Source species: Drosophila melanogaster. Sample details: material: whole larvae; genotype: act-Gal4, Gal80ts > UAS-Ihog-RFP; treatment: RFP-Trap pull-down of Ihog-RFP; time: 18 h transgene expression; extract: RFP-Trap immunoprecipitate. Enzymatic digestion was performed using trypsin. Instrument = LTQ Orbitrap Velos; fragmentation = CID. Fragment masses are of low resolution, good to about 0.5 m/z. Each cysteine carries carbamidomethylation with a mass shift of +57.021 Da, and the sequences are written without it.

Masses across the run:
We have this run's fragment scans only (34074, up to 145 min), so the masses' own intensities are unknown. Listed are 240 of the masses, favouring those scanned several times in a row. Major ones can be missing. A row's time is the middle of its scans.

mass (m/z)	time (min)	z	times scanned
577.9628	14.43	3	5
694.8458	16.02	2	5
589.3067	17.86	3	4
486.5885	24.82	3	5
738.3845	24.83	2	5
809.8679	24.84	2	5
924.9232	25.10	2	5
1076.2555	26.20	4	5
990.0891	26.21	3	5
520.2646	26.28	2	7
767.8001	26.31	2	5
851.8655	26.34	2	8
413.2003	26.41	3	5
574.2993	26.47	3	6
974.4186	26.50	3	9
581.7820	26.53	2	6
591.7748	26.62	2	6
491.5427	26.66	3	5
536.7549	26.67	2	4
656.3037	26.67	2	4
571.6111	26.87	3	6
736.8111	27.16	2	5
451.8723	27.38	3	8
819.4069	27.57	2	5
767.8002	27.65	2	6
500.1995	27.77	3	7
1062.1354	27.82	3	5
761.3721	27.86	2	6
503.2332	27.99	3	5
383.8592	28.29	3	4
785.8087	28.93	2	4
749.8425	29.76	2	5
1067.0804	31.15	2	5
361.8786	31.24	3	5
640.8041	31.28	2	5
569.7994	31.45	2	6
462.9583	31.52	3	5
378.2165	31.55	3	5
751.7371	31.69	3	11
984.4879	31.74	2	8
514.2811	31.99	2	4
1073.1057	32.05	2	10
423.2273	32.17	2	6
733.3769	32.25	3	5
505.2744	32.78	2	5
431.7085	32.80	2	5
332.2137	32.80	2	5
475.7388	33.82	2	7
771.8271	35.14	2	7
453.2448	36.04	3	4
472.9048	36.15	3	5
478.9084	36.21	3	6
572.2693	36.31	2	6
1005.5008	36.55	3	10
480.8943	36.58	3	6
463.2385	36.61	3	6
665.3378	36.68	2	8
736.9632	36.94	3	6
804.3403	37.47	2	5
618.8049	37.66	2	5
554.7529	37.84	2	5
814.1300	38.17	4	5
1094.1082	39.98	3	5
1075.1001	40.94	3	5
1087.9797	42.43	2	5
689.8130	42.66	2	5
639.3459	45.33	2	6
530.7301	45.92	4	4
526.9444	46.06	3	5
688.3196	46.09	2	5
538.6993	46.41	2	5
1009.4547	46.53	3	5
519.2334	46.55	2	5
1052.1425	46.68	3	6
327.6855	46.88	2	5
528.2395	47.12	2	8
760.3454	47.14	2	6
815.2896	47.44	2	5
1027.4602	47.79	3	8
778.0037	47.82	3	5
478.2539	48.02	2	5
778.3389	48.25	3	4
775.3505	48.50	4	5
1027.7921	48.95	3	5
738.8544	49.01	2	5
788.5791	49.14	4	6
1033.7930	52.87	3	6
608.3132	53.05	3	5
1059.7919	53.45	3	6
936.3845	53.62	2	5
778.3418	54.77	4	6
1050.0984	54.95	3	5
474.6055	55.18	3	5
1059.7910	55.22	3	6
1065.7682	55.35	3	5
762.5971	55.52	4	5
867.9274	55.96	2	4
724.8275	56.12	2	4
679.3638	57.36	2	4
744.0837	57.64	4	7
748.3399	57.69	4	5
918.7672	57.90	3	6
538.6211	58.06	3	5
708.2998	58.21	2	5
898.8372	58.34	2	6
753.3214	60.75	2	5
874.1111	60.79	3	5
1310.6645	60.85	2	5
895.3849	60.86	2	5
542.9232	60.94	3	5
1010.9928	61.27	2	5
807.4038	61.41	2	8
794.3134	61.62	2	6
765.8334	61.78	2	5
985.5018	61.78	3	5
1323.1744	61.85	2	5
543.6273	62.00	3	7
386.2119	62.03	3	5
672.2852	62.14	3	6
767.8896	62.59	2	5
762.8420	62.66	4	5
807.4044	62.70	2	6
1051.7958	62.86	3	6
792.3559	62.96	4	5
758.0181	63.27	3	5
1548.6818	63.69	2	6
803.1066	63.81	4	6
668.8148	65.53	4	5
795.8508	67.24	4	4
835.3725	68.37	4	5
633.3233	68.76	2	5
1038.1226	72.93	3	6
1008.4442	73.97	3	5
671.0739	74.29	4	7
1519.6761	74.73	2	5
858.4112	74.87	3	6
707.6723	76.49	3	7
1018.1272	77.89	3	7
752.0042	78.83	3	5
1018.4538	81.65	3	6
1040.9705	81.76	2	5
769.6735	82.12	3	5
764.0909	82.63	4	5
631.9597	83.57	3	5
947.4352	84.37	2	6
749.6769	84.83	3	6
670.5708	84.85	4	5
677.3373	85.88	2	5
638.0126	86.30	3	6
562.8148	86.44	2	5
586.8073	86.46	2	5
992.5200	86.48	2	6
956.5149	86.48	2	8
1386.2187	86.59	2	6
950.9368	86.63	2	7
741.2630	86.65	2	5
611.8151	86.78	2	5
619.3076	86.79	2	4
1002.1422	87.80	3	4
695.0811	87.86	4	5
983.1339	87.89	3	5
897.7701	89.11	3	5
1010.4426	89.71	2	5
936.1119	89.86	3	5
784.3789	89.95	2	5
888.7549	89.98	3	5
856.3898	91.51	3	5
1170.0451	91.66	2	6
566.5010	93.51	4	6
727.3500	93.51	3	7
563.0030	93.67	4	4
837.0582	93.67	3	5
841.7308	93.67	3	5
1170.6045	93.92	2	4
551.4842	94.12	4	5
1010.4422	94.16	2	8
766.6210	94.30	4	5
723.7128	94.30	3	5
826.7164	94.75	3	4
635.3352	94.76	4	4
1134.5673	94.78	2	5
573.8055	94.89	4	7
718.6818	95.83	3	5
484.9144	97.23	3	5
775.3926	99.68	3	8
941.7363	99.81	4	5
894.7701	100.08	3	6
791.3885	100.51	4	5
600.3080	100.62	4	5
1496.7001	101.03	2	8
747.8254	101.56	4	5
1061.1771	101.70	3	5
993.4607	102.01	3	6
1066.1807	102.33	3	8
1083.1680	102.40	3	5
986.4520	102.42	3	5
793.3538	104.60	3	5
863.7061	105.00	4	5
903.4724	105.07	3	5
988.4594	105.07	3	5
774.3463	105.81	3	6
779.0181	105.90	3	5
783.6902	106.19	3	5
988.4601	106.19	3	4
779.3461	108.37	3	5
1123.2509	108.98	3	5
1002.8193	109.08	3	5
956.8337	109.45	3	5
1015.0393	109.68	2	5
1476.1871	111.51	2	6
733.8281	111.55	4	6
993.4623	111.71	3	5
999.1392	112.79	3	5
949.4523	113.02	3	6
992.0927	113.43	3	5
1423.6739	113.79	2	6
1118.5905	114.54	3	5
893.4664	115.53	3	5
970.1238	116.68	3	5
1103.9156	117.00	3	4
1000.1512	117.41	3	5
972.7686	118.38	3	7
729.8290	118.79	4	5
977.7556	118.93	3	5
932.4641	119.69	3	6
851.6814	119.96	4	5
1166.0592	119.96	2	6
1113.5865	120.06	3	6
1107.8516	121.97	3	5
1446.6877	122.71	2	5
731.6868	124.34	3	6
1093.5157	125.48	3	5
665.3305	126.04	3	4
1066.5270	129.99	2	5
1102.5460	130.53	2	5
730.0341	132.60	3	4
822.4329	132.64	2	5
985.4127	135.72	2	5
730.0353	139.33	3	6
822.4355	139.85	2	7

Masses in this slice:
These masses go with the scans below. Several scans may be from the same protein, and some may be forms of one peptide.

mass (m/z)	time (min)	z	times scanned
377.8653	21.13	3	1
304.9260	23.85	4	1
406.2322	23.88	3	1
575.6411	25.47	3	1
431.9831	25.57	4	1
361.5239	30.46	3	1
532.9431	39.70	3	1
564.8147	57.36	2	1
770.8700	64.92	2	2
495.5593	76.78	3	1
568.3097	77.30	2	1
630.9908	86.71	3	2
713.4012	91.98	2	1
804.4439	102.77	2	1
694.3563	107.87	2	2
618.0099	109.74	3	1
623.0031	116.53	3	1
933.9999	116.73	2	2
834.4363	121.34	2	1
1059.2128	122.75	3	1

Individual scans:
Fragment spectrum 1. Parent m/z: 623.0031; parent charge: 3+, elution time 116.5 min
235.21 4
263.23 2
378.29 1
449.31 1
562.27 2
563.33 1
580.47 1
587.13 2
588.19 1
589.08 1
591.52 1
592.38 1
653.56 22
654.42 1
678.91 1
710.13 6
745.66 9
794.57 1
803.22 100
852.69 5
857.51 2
Rank 1: YVDALPFGFPFNRPVK - very likely
Source protein: Larval serum protein 2 (Lsp2, Q24388)
Annotation: 803.22 = y14++ | 653.56 = y11++ | 745.66 = y13++ | 710.13 = y12++ | 235.21 = a2 | 263.23 = b2 | 378.29 = b3 | 449.31 = b4

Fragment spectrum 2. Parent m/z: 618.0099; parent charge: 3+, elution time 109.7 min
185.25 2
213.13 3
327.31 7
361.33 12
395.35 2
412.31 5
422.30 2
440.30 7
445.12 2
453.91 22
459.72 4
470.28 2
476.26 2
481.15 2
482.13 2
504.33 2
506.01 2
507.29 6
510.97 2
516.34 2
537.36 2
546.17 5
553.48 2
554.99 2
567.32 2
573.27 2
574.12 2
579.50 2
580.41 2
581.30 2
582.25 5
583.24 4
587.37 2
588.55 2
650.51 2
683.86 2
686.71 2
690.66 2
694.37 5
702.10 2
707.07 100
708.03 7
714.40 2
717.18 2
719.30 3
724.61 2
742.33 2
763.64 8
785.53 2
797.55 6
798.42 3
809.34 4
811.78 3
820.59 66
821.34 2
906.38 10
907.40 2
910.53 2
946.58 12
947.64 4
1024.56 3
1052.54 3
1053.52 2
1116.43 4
Rank 1: LVNLPAKPIPDAFDWR - near certain
Source protein: RH39096p (CtsK2, A1ZAU4)
Annotation: 707.07 = y12++ | 820.59 = y14++ | 453.91 = y7++ | 946.58 = b9 | 361.33 = y2 | 906.38 = y7 | 763.64 = y13++ | 327.31 = b3 | 440.30 = b4 | 694.37 = y5 | 412.31 = a4 | 947.64 = b9 M+1 | 809.34 = y6 | 1116.43 = y9 | 213.13 = b2 | 422.30 = b4-H2O | 907.40 = y7 M+1 | 537.36 = b5

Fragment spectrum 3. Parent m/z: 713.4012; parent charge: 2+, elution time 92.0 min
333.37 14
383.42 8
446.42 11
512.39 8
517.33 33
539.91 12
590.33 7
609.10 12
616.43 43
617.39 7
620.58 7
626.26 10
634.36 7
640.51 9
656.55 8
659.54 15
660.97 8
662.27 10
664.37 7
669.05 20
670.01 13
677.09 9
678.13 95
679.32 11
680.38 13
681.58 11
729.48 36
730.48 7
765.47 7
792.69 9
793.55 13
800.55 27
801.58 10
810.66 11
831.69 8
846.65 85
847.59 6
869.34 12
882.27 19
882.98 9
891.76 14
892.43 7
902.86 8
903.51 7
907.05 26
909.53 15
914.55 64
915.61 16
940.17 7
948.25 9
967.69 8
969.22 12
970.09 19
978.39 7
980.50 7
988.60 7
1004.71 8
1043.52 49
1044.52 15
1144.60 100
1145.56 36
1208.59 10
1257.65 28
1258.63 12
Rank 1: APITENAIVALDAK - near certain
Source protein: MIP06432p1 (Dmel\CG34325, Q9VXC1)
Annotation: 1144.60 = y11 | 678.13 = y13++ | 914.55 = y9 | 1043.52 = y10 | 616.43 = y6 | 729.48 = y7 | 1145.56 = y11 M+1 | 517.33 = y5 | 1257.65 = y12 | 800.55 = y8 | 669.05 = y13-H2O++ | 915.61 = y9 M+1 | 1044.52 = y10 M+1 | 909.53 = b9 | 680.38 = b7-NH3 | 1258.63 = y12 M+1 | 446.42 = y4 | 626.26 = b6 | 801.58 = y8 M+1 | 1208.59 = b12 | 512.39 = b5 | 730.48 = y7 M+1 | 617.39 = y6 M+1 | 892.43 = b9-NH3 | 980.50 = b10

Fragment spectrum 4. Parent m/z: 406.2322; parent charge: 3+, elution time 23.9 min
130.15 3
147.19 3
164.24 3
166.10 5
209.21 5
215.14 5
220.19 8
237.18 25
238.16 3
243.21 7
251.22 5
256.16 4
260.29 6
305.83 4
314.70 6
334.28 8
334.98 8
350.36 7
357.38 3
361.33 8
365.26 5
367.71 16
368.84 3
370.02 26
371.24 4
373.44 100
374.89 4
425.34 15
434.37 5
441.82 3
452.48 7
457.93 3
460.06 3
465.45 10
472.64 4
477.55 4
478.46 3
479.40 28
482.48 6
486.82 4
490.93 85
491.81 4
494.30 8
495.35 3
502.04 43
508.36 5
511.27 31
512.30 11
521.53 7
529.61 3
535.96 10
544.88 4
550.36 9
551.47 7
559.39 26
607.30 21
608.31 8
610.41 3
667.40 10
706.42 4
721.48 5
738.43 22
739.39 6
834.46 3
Rank 1: VHLEAGVNHIK - near certain
Source protein: Larval serum protein 2 (Lsp2, Q24388)
Annotation: 373.44 = y10+++ | 490.93 = y9++ | 511.27 = y4 | 479.40 = b9++ or b4 | 559.39 = y10++ | 370.02 = y7++ | 237.18 = b2 | 738.43 = y7 | 607.30 = b6 | 425.34 = y8-H2O++ | 512.30 = y4 M+1 | 535.96 = b10++ | 667.40 = y6 | 550.36 = b5 | 494.30 = y4-NH3 | 608.31 = b6 M+1 | 334.28 = y6++ | 350.36 = b3 | 243.21 = y2-NH3 | 260.29 = y2 | 739.39 = y7 M+1 | 434.37 = y8++ | 209.21 = a2 | 305.83 = y5++ | 706.42 = b7 | 495.35 = y4-NH3 M+1 | 610.41 = y5 | 130.15 = y1-NH3 | 147.19 = y1

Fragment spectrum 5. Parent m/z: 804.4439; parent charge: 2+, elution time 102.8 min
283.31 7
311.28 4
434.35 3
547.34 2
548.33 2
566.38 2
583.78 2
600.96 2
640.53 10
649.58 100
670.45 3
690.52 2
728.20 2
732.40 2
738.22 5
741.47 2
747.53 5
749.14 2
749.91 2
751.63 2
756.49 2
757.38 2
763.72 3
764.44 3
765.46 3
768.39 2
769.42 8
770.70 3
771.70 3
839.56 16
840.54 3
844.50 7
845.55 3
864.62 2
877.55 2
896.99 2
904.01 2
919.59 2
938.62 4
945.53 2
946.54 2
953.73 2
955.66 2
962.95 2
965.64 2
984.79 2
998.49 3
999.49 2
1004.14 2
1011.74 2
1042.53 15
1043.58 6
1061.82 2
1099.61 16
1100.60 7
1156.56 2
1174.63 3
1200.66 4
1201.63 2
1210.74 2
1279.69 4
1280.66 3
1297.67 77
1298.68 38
Rank 1: GGPVPTGPTPSLITWK - near certain
Source protein: Protein I'm not dead yet (Indy, Q9VVT2)
Annotation: 649.58 = y12++ | 1297.67 = y12 | 1298.68 = y12 M+1 | 1099.61 = y10 | 1042.53 = y9 | 640.53 = y12-H2O++ | 1100.60 = y10 M+1 | 283.31 = a4 | 844.50 = y7 | 1279.69 = y12-H2O | 311.28 = b4 | 1200.66 = y11 | 845.55 = y7 M+1 | 434.35 = y3 | 1174.63 = b13 | 764.44 = b9 | 547.34 = y4 | 1201.63 = y11 M+1 | 566.38 = b7 | 1156.56 = b13-H2O

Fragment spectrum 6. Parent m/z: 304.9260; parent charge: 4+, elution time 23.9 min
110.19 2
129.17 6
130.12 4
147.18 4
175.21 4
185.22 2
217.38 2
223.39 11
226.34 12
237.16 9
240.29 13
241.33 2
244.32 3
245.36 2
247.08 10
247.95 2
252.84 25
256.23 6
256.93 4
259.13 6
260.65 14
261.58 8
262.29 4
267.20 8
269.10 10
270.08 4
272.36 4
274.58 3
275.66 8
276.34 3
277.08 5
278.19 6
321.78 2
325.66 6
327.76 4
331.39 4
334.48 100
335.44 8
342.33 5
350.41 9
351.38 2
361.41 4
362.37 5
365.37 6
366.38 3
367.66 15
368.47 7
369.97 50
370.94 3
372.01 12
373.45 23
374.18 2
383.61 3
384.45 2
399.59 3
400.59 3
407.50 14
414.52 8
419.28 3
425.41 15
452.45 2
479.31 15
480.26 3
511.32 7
The same neutral mass as scan 4, at another charge and at about the same time. Recurring here: scan 4's b2, b3, y1, y4, y6++, y7++ and y10+++.
Rank 1: VHLEAGVNHIK - near certain
Source protein: Larval serum protein 2 (Lsp2, Q24388)
Annotation: 334.48 = y6++ | 369.97 = y7++ | 373.45 = y10+++ | 425.41 = y8-H2O++ | 479.31 = b4 or b9++ | 240.29 = b4++ | 223.39 = y6+++ | 350.41 = b3 | 237.16 = b2 | 275.66 = b5++ | 511.32 = y4 | 147.18 = y1 | 110.19 = immonium H | 351.38 = b3 M+1

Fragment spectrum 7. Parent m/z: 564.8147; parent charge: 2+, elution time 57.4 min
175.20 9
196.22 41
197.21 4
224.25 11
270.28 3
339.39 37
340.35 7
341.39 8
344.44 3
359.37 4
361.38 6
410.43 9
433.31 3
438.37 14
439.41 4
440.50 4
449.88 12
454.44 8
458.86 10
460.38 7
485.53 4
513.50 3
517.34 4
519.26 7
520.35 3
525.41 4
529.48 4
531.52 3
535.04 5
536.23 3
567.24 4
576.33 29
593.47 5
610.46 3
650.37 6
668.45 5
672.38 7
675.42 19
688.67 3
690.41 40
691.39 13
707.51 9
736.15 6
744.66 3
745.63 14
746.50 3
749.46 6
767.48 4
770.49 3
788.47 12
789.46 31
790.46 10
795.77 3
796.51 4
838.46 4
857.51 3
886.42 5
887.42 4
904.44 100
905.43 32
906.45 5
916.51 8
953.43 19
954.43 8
Rank 1: VIQIVGCSPR - near certain
Source protein: Protein I'm not dead yet (Indy, Q9VVT2)
Annotation: 576.33 = y5 | 675.42 = y6 | 788.47 = y7 | 449.88 = y8-H2O++ | 458.86 = y8++ | 175.20 = y1 | 341.39 = b3 | 454.44 = b4 | 916.51 = y8 | 519.26 = y4 | 593.47 = b6-NH3 | 525.41 = a5 | 359.37 = y3 | 857.51 = b8 | 610.46 = b6

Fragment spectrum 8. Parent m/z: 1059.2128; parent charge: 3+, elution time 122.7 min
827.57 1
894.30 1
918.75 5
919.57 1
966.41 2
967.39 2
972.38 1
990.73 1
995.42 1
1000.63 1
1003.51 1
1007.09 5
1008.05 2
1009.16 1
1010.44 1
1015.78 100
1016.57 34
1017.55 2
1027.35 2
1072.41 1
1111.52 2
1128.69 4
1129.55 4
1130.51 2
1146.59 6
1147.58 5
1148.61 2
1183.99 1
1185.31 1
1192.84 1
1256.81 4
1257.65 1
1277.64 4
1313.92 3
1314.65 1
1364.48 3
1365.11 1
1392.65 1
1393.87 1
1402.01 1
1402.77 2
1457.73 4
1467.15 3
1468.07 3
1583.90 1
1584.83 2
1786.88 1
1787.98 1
Rank 1: VYWTNGAQIIPPHDEGIQESILNNLEPK - near certain
Source protein: AT28824p (Pgm2a, Q86NU8)
Annotation: 1015.78 = y18++ | 1146.59 = b10 | 918.75 = y16++ | 1147.58 = b10 M+1 | 1129.55 = b10-NH3 | 1256.81 = y23++ | 1313.92 = y24++ | 1467.15 = b26++ | 1364.48 = y25++ | 1027.35 = y9 | 1130.51 = b10-NH3 M+1

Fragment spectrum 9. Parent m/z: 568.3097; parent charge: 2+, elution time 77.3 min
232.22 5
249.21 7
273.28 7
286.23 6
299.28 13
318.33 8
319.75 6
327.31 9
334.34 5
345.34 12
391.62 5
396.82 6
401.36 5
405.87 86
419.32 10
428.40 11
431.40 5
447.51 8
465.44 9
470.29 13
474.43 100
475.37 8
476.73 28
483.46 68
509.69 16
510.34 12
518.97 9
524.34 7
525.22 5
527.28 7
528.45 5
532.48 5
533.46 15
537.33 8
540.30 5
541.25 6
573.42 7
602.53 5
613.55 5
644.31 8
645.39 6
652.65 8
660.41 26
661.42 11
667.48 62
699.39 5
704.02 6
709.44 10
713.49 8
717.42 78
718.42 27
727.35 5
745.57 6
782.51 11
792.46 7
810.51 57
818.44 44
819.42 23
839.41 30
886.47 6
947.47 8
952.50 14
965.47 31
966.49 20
Rank 1: VAFTGSVEIGR - near certain
Source protein: Uncharacterized protein, isoform B (CT19744, A0A0B4K6I6)
Annotation: 474.43 = y4 | 717.42 = y7 | 483.46 = y9++ | 818.44 = y8 | 965.47 = y9 | 718.42 = y7 M+1 | 660.41 = y6 | 819.42 = y8 M+1 | 966.49 = y9 M+1 | 345.34 = y3 | 661.42 = y6 M+1 | 419.32 = b4 | 518.97 = y10++ | 327.31 = y3-H2O | 475.37 = y4 M+1 | 947.47 = y9-H2O | 644.31 = b7-H2O | 318.33 = b3 | 573.42 = y5 | 886.47 = b9-H2O | 232.22 = y2 | 401.36 = b4-H2O | 699.39 = y7-H2O

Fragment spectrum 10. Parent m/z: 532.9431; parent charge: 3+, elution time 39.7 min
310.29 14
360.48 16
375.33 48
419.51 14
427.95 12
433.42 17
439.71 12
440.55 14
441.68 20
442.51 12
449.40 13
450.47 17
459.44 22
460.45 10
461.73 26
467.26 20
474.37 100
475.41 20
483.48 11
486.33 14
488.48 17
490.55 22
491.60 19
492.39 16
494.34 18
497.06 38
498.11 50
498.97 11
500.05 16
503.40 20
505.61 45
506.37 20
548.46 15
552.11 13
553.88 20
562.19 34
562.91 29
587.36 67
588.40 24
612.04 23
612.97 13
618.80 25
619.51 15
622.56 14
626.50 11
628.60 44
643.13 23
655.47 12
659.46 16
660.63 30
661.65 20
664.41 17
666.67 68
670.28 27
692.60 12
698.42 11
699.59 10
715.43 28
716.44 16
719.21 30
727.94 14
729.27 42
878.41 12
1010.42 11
Rank 1: INHEPQYQIVGGNK - near certain
Source protein: Protein I'm not dead yet (Indy, Q9VVT2)
Annotation: 474.37 = y5 | 587.36 = y6 | 375.33 = y4 | 505.61 = b8++ | 562.19 = b9++ | 719.21 = b6 | 715.43 = y7 | 588.40 = y6 M+1 | 612.04 = b10++ | 475.41 = y5 M+1 | 441.68 = b7++ | 494.34 = b4 | 716.44 = y7 M+1 | 360.48 = b6++ | 439.71 = y8++ | 878.41 = y8 | 1010.42 = b8

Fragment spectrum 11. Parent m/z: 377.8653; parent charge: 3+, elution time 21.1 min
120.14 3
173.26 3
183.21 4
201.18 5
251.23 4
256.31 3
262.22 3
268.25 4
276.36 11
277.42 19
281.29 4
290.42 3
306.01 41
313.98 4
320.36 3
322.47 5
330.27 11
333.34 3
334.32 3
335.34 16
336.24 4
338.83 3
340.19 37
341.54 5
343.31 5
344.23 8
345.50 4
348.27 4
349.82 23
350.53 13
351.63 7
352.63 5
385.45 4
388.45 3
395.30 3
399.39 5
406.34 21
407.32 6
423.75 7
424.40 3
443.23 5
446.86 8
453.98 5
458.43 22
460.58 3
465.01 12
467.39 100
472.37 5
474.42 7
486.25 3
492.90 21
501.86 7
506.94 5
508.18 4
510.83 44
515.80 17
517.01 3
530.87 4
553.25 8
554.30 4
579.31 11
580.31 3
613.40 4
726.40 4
Rank 1: ALHEGAFASTK - very likely
Source protein: RH39096p (CtsK2, A1ZAU4)
Annotation: 406.34 = y4 | 277.42 = y5++ | 335.34 = y3 | 579.31 = b6 | 553.25 = y5 | 407.32 = y4 M+1 | 726.40 = b7 | 554.30 = y5 M+1 | 580.31 = b6 M+1 | 120.14 = immonium F

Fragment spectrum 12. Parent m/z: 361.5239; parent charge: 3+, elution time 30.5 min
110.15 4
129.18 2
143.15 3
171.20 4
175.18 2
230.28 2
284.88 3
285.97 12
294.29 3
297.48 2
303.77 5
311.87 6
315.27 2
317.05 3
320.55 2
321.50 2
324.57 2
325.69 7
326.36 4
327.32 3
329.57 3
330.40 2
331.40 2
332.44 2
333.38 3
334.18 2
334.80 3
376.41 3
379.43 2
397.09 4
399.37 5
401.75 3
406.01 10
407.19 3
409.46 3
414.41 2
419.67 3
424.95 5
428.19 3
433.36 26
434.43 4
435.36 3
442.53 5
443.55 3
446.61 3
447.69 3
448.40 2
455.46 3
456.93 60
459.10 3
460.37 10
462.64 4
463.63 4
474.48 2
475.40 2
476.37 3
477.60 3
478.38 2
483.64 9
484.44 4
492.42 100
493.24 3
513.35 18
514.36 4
Rank 1: VADKDFLM[+15.9949]K - very likely
Source protein: Larval serum protein 2 (Lsp2, Q24388)
Annotation: 492.42 = y8++ | 456.93 = y7++ | 285.97 = b3 | 483.64 = y8-H2O++ or y8-NH3++ | 171.20 = b2

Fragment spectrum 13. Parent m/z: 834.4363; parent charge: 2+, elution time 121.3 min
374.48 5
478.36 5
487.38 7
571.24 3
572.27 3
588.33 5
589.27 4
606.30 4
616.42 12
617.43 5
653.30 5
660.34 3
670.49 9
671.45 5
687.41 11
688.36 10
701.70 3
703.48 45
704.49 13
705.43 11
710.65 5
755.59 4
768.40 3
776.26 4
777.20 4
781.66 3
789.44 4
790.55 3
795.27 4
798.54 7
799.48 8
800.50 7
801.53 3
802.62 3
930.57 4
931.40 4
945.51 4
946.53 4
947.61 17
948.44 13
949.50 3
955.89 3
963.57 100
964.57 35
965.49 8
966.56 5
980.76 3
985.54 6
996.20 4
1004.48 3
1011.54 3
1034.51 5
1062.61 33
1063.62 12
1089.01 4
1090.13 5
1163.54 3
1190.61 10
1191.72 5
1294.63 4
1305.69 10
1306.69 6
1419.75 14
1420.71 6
Rank 1: TFNDQVFLSELNLK - near certain
Source protein: leucine--tRNA ligase (LeuRS, Q8MRF8)
Annotation: 963.57 = y8 | 703.48 = y6 | 964.57 = y8 M+1 | 1062.61 = y9 | 947.61 = b8-H2O | 1419.75 = y12 | 704.49 = y6 M+1 | 1063.62 = y9 M+1 | 616.42 = y5 | 687.41 = b6-H2O | 1305.69 = y11 | 1190.61 = y10 | 799.48 = y7-NH3 | 965.49 = b8 | 798.54 = y7-H2O | 487.38 = y4 | 1306.69 = y11 M+1 | 1420.71 = y12 M+1 | 478.36 = b4 | 1034.51 = b9-H2O | 966.56 = b8 M+1 | 1191.72 = y10 M+1 | 617.43 = y5 M+1 | 588.33 = b5-H2O | 945.51 = y8-H2O | 606.30 = b5 | 1294.63 = b11 | 1163.54 = b10-H2O

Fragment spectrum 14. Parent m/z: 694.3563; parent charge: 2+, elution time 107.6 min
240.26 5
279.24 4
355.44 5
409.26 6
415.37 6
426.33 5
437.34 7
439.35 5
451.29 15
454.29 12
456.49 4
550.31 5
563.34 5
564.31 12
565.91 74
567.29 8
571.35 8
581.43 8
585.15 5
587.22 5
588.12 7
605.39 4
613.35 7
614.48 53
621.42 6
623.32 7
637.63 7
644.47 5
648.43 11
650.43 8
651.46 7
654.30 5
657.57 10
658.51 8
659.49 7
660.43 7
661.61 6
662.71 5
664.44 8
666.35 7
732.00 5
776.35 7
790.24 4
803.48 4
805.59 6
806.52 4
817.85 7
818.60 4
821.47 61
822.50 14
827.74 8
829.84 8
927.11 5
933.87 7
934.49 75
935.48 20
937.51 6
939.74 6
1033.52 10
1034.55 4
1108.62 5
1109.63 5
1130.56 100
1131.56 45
Rank 1: CPPVIEQIFER - near certain
Source protein: AT28824p (Pgm2a, Q86NU8)
Annotation: 1130.56 = y9 | 934.49 = y7 | 565.91 = y9++ | 821.47 = y6 | 614.48 = y10++ | 1131.56 = y9 M+1 | 935.48 = y7 M+1 | 451.29 = y3 | 822.50 = y6 M+1 | 564.31 = y4 | 454.29 = b4 | 1033.52 = y8 | 567.29 = b5 | 937.51 = b8 | 1034.55 = y8 M+1 | 803.48 = y6-H2O

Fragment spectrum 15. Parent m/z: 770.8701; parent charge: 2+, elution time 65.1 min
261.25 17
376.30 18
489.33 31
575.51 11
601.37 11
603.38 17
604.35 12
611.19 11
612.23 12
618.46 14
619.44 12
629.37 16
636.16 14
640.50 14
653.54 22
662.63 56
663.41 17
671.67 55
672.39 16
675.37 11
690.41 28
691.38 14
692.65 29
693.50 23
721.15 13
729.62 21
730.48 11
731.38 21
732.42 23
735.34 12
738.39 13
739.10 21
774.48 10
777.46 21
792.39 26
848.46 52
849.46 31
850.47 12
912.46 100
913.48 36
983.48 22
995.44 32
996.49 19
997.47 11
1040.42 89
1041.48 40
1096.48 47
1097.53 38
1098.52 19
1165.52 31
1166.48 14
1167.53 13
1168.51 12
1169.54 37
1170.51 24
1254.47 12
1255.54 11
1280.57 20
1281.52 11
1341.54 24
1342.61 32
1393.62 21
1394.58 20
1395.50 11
Rank 1: GVSQEGAYPYIDNK - near certain
Source protein: RH39096p (CtsK2, A1ZAU4)
Annotation: 912.46 = y7 | 1040.42 = y9 | 1041.48 = y9 M+1 | 1169.54 = y10 | 913.48 = y7 M+1 | 489.33 = y4 | 1165.52 = b11 | 792.39 = b8 | 1170.51 = y10 M+1 | 732.42 = y6-NH3 | 983.48 = y8 | 731.38 = y6-H2O | 1280.57 = b12 | 376.30 = y3 | 261.25 = y2 | 629.37 = b7 | 1166.48 = b11 M+1 | 612.23 = b7-NH3 | 611.19 = b7-H2O | 1281.52 = b12 M+1

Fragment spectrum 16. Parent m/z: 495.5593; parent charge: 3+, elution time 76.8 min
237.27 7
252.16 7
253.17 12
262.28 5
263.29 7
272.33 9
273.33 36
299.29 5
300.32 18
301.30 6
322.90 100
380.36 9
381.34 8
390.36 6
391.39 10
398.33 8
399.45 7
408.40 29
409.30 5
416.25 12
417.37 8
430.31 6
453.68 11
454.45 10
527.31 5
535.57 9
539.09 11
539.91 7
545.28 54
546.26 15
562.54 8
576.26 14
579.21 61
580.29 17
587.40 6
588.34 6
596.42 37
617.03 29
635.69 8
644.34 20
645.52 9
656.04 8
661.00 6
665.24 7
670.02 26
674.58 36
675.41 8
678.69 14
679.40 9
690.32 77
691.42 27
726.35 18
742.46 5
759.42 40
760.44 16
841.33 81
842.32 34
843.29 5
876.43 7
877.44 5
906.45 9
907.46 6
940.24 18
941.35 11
Rank 1: HDYYFDVHNFK - near certain
Source protein: Larval serum protein 2 (Lsp2, Q24388)
Annotation: 322.90 = y5++ | 841.33 = b6 | 579.21 = b4 | 545.28 = y4 | 759.42 = y6 | 596.42 = b9++ | 273.33 = y4++ | 674.58 = y10++ | 842.32 = b6 M+1 | 617.03 = y9++ | 408.40 = y3 | 670.02 = b10++ | 644.34 = y5 | 726.35 = b5 | 580.29 = b4 M+1 | 760.44 = y6 M+1 | 546.26 = y4 M+1 | 416.25 = b3 | 253.17 = b2 | 453.68 = y7++ | 535.57 = y8++ | 645.52 = y5 M+1 | 906.45 = y7 | 380.36 = y6++ | 587.40 = b9-H2O++ | 907.46 = y7 M+1 | 409.30 = y3 M+1 | 527.31 = y4-H2O

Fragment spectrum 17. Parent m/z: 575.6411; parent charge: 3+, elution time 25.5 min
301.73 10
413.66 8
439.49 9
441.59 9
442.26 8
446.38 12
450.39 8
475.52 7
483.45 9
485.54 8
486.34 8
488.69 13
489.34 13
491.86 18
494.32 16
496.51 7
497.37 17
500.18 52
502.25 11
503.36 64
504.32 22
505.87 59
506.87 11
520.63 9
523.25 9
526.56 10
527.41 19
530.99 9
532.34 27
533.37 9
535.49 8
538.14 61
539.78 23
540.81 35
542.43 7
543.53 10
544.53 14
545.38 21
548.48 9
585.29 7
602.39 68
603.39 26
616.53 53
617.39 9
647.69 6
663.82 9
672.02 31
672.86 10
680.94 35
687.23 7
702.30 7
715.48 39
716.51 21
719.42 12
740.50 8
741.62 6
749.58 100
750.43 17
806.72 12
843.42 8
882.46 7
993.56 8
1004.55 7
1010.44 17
Compared with scan 10, this peptide measures about 128.09 Da heavier. The peaks in common include that scan's b4, b6, b8 and b8++. Shifted by that mass: that scan's y4 to 503.36 (y5 here), y5 to 602.39 (y6 here), y6 to 715.48 (y7 here), y7 to 843.42 (y8 here).
Rank 1: INHEPQYQIVGGNKK - near certain
Source protein: Protein I'm not dead yet (Indy, Q9VVT2)
Annotation: 749.58 = y13++ | 602.39 = y6 | 503.36 = y5 | 538.14 = y14+++ | 505.87 = b8++ | 616.53 = y11++ | 500.18 = y13+++ | 715.48 = y7 | 680.94 = y12++ | 603.39 = y6 M+1 | 504.32 = y5 M+1 | 716.51 = y7 M+1 | 1010.44 = b8 | 494.32 = b4 | 719.42 = b6 | 806.72 = y14++ | 446.38 = y4 | 301.73 = y6++ | 993.56 = b8-NH3 | 843.42 = y8 | 882.46 = b7 | 702.30 = b6-NH3 | 585.29 = y6-NH3

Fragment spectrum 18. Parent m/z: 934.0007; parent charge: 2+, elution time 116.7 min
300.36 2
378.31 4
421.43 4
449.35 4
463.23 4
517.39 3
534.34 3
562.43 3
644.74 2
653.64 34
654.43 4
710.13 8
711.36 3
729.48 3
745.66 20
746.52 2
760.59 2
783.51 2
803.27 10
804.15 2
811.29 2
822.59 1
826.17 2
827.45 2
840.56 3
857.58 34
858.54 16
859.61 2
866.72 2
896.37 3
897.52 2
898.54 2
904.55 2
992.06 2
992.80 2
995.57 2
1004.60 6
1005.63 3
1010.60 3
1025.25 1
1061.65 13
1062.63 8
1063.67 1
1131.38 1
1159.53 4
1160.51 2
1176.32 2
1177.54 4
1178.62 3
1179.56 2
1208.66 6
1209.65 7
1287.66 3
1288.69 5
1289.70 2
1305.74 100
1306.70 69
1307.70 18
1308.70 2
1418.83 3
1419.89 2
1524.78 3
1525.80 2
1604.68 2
Same neutral mass as scan 1, at another charge and at about the same time. Recurring here: scan 1's b3, b4, y11++, y12++, y13++ and y14++.
Rank 1: YVDALPFGFPFNRPVK - near certain
Source protein: Larval serum protein 2 (Lsp2, Q24388)
Annotation: 1305.74 = y11 | 1306.70 = y11 M+1 | 857.58 = y7 | 653.64 = y11++ | 745.66 = y13++ | 858.54 = y7 M+1 | 1061.65 = y9 | 803.27 = y14++ | 710.13 = y12++ | 1062.63 = y9 M+1 | 1004.60 = y8 | 1208.66 = y10 | 1288.69 = y11-NH3 | 378.31 = b3 | 449.35 = b4 | 1524.78 = b13 | 840.56 = y7-NH3 | 1005.63 = y8 M+1 | 1287.66 = y11-H2O | 534.34 = a5 | 562.43 = b5 | 1010.60 = b9 | 1418.83 = y12 | 1289.70 = y11-NH3 M+1 | 1525.80 = b13 M+1 | 760.59 = y6 | 1419.89 = y12 M+1

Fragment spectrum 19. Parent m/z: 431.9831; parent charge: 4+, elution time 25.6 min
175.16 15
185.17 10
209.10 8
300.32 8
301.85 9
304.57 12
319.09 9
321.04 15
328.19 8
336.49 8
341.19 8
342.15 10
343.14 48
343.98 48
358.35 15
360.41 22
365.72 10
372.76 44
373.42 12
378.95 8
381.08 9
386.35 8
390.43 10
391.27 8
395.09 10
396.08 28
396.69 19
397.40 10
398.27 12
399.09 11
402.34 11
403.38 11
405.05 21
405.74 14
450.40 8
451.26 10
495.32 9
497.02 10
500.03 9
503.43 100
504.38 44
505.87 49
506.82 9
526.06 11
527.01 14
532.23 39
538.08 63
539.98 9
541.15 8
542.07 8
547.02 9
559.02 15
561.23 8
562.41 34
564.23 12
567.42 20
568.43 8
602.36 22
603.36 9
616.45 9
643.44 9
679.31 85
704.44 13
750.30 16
The same neutral mass as scan 17, at another charge and at about the same time. Recurring here: that scan's b8++, y5, y6, y11++ and y14+++.
Rank 1: INHEPQYQIVGGNKK - near certain
Source protein: Protein I'm not dead yet (Indy, Q9VVT2)
Annotation: 503.43 = y5 | 538.08 = y14+++ | 505.87 = b8++ | 504.38 = y5 M+1 | 562.41 = b9++ | 602.36 = y6 | 360.41 = b6++ | 358.35 = y7++ | 603.36 = y6 M+1 | 616.45 = y11++

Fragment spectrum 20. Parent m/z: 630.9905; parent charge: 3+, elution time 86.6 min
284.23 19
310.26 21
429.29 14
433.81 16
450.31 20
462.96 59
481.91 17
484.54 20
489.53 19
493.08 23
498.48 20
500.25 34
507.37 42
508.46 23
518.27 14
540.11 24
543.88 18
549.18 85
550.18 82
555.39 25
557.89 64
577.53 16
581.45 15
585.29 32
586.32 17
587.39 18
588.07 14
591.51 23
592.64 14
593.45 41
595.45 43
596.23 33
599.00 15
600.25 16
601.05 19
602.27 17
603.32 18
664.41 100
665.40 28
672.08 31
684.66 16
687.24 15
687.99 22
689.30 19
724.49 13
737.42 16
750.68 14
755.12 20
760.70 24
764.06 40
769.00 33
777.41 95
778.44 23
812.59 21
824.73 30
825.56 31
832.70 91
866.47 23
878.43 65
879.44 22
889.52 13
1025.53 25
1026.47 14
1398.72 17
Rank 1: LNHKPFEFTLDVTSDK - near certain
Source protein: Larval serum protein 2 (Lsp2, Q24388)
Annotation: 664.41 = y6 | 777.41 = y7 | 832.70 = y14++ | 549.18 = y5 | 878.43 = y8 | 557.89 = b9++ | 507.37 = b8++ | 593.45 = y15+++ | 764.06 = y13++ | 672.08 = b11++ | 665.40 = y6 M+1 | 555.39 = y14+++ | 1025.53 = y9 | 866.47 = b7 | 778.44 = y7 M+1 | 879.44 = y8 M+1 | 498.48 = b8-H2O++ | 450.31 = y4 | 1398.72 = y12 | 737.42 = b6 | 433.81 = b7++ | 1026.47 = y9 M+1 | 889.52 = y15++

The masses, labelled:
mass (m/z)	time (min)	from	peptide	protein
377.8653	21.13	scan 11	ALHEGAFASTK	CtsK2
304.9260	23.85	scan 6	VHLEAGVNHIK	Lsp2
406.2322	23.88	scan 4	VHLEAGVNHIK	Lsp2
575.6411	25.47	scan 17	INHEPQYQIVGGNKK	Indy
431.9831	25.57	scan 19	INHEPQYQIVGGNKK	Indy
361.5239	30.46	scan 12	VADKDFLM[+15.9949]K	Lsp2
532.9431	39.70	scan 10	INHEPQYQIVGGNK	Indy
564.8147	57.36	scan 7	VIQIVGCSPR	Indy
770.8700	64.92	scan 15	GVSQEGAYPYIDNK	CtsK2
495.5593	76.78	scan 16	HDYYFDVHNFK	Lsp2
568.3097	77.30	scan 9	VAFTGSVEIGR	Uncharacterized protein, isoform B (A0A0B4K6I6)
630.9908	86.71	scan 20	LNHKPFEFTLDVTSDK	Lsp2
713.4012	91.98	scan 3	APITENAIVALDAK	MIP06432p1 (Q9VXC1)
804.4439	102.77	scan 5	GGPVPTGPTPSLITWK	Indy
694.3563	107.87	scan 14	CPPVIEQIFER	Pgm2a
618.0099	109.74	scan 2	LVNLPAKPIPDAFDWR	CtsK2
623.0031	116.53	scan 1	YVDALPFGFPFNRPVK	Lsp2
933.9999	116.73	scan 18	YVDALPFGFPFNRPVK	Lsp2
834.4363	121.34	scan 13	TFNDQVFLSELNLK	LeuRS
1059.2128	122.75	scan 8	VYWTNGAQIIPPHDEGIQESILNNLEPK	Pgm2a

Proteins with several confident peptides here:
- Scans 1, 4, 6, 12, 16, 18 and 20: 5 peptides of Larval serum protein 2 (Lsp2, Q24388). These scans cover residues 28-36, 502-517, 555-565 and 659-685 of its 701 residues.
- Scans 2, 11 and 15: 3 peptides of RH39096p (CtsK2, A1ZAU4). These scans cover residues 130-140, 195-210 and 287-300 of its 420 residues.
- Scans 5, 7, 10, 17 and 19: 4 peptides of Protein I'm not dead yet (Indy, Q9VVT2). These scans cover residues 142-151, 196-210 and 400-415 of its 590 residues.
- Scans 8 and 14: 2 peptides of AT28824p (Pgm2a, Q86NU8). These scans cover residues 200-227 and 512-522 of its 642 residues.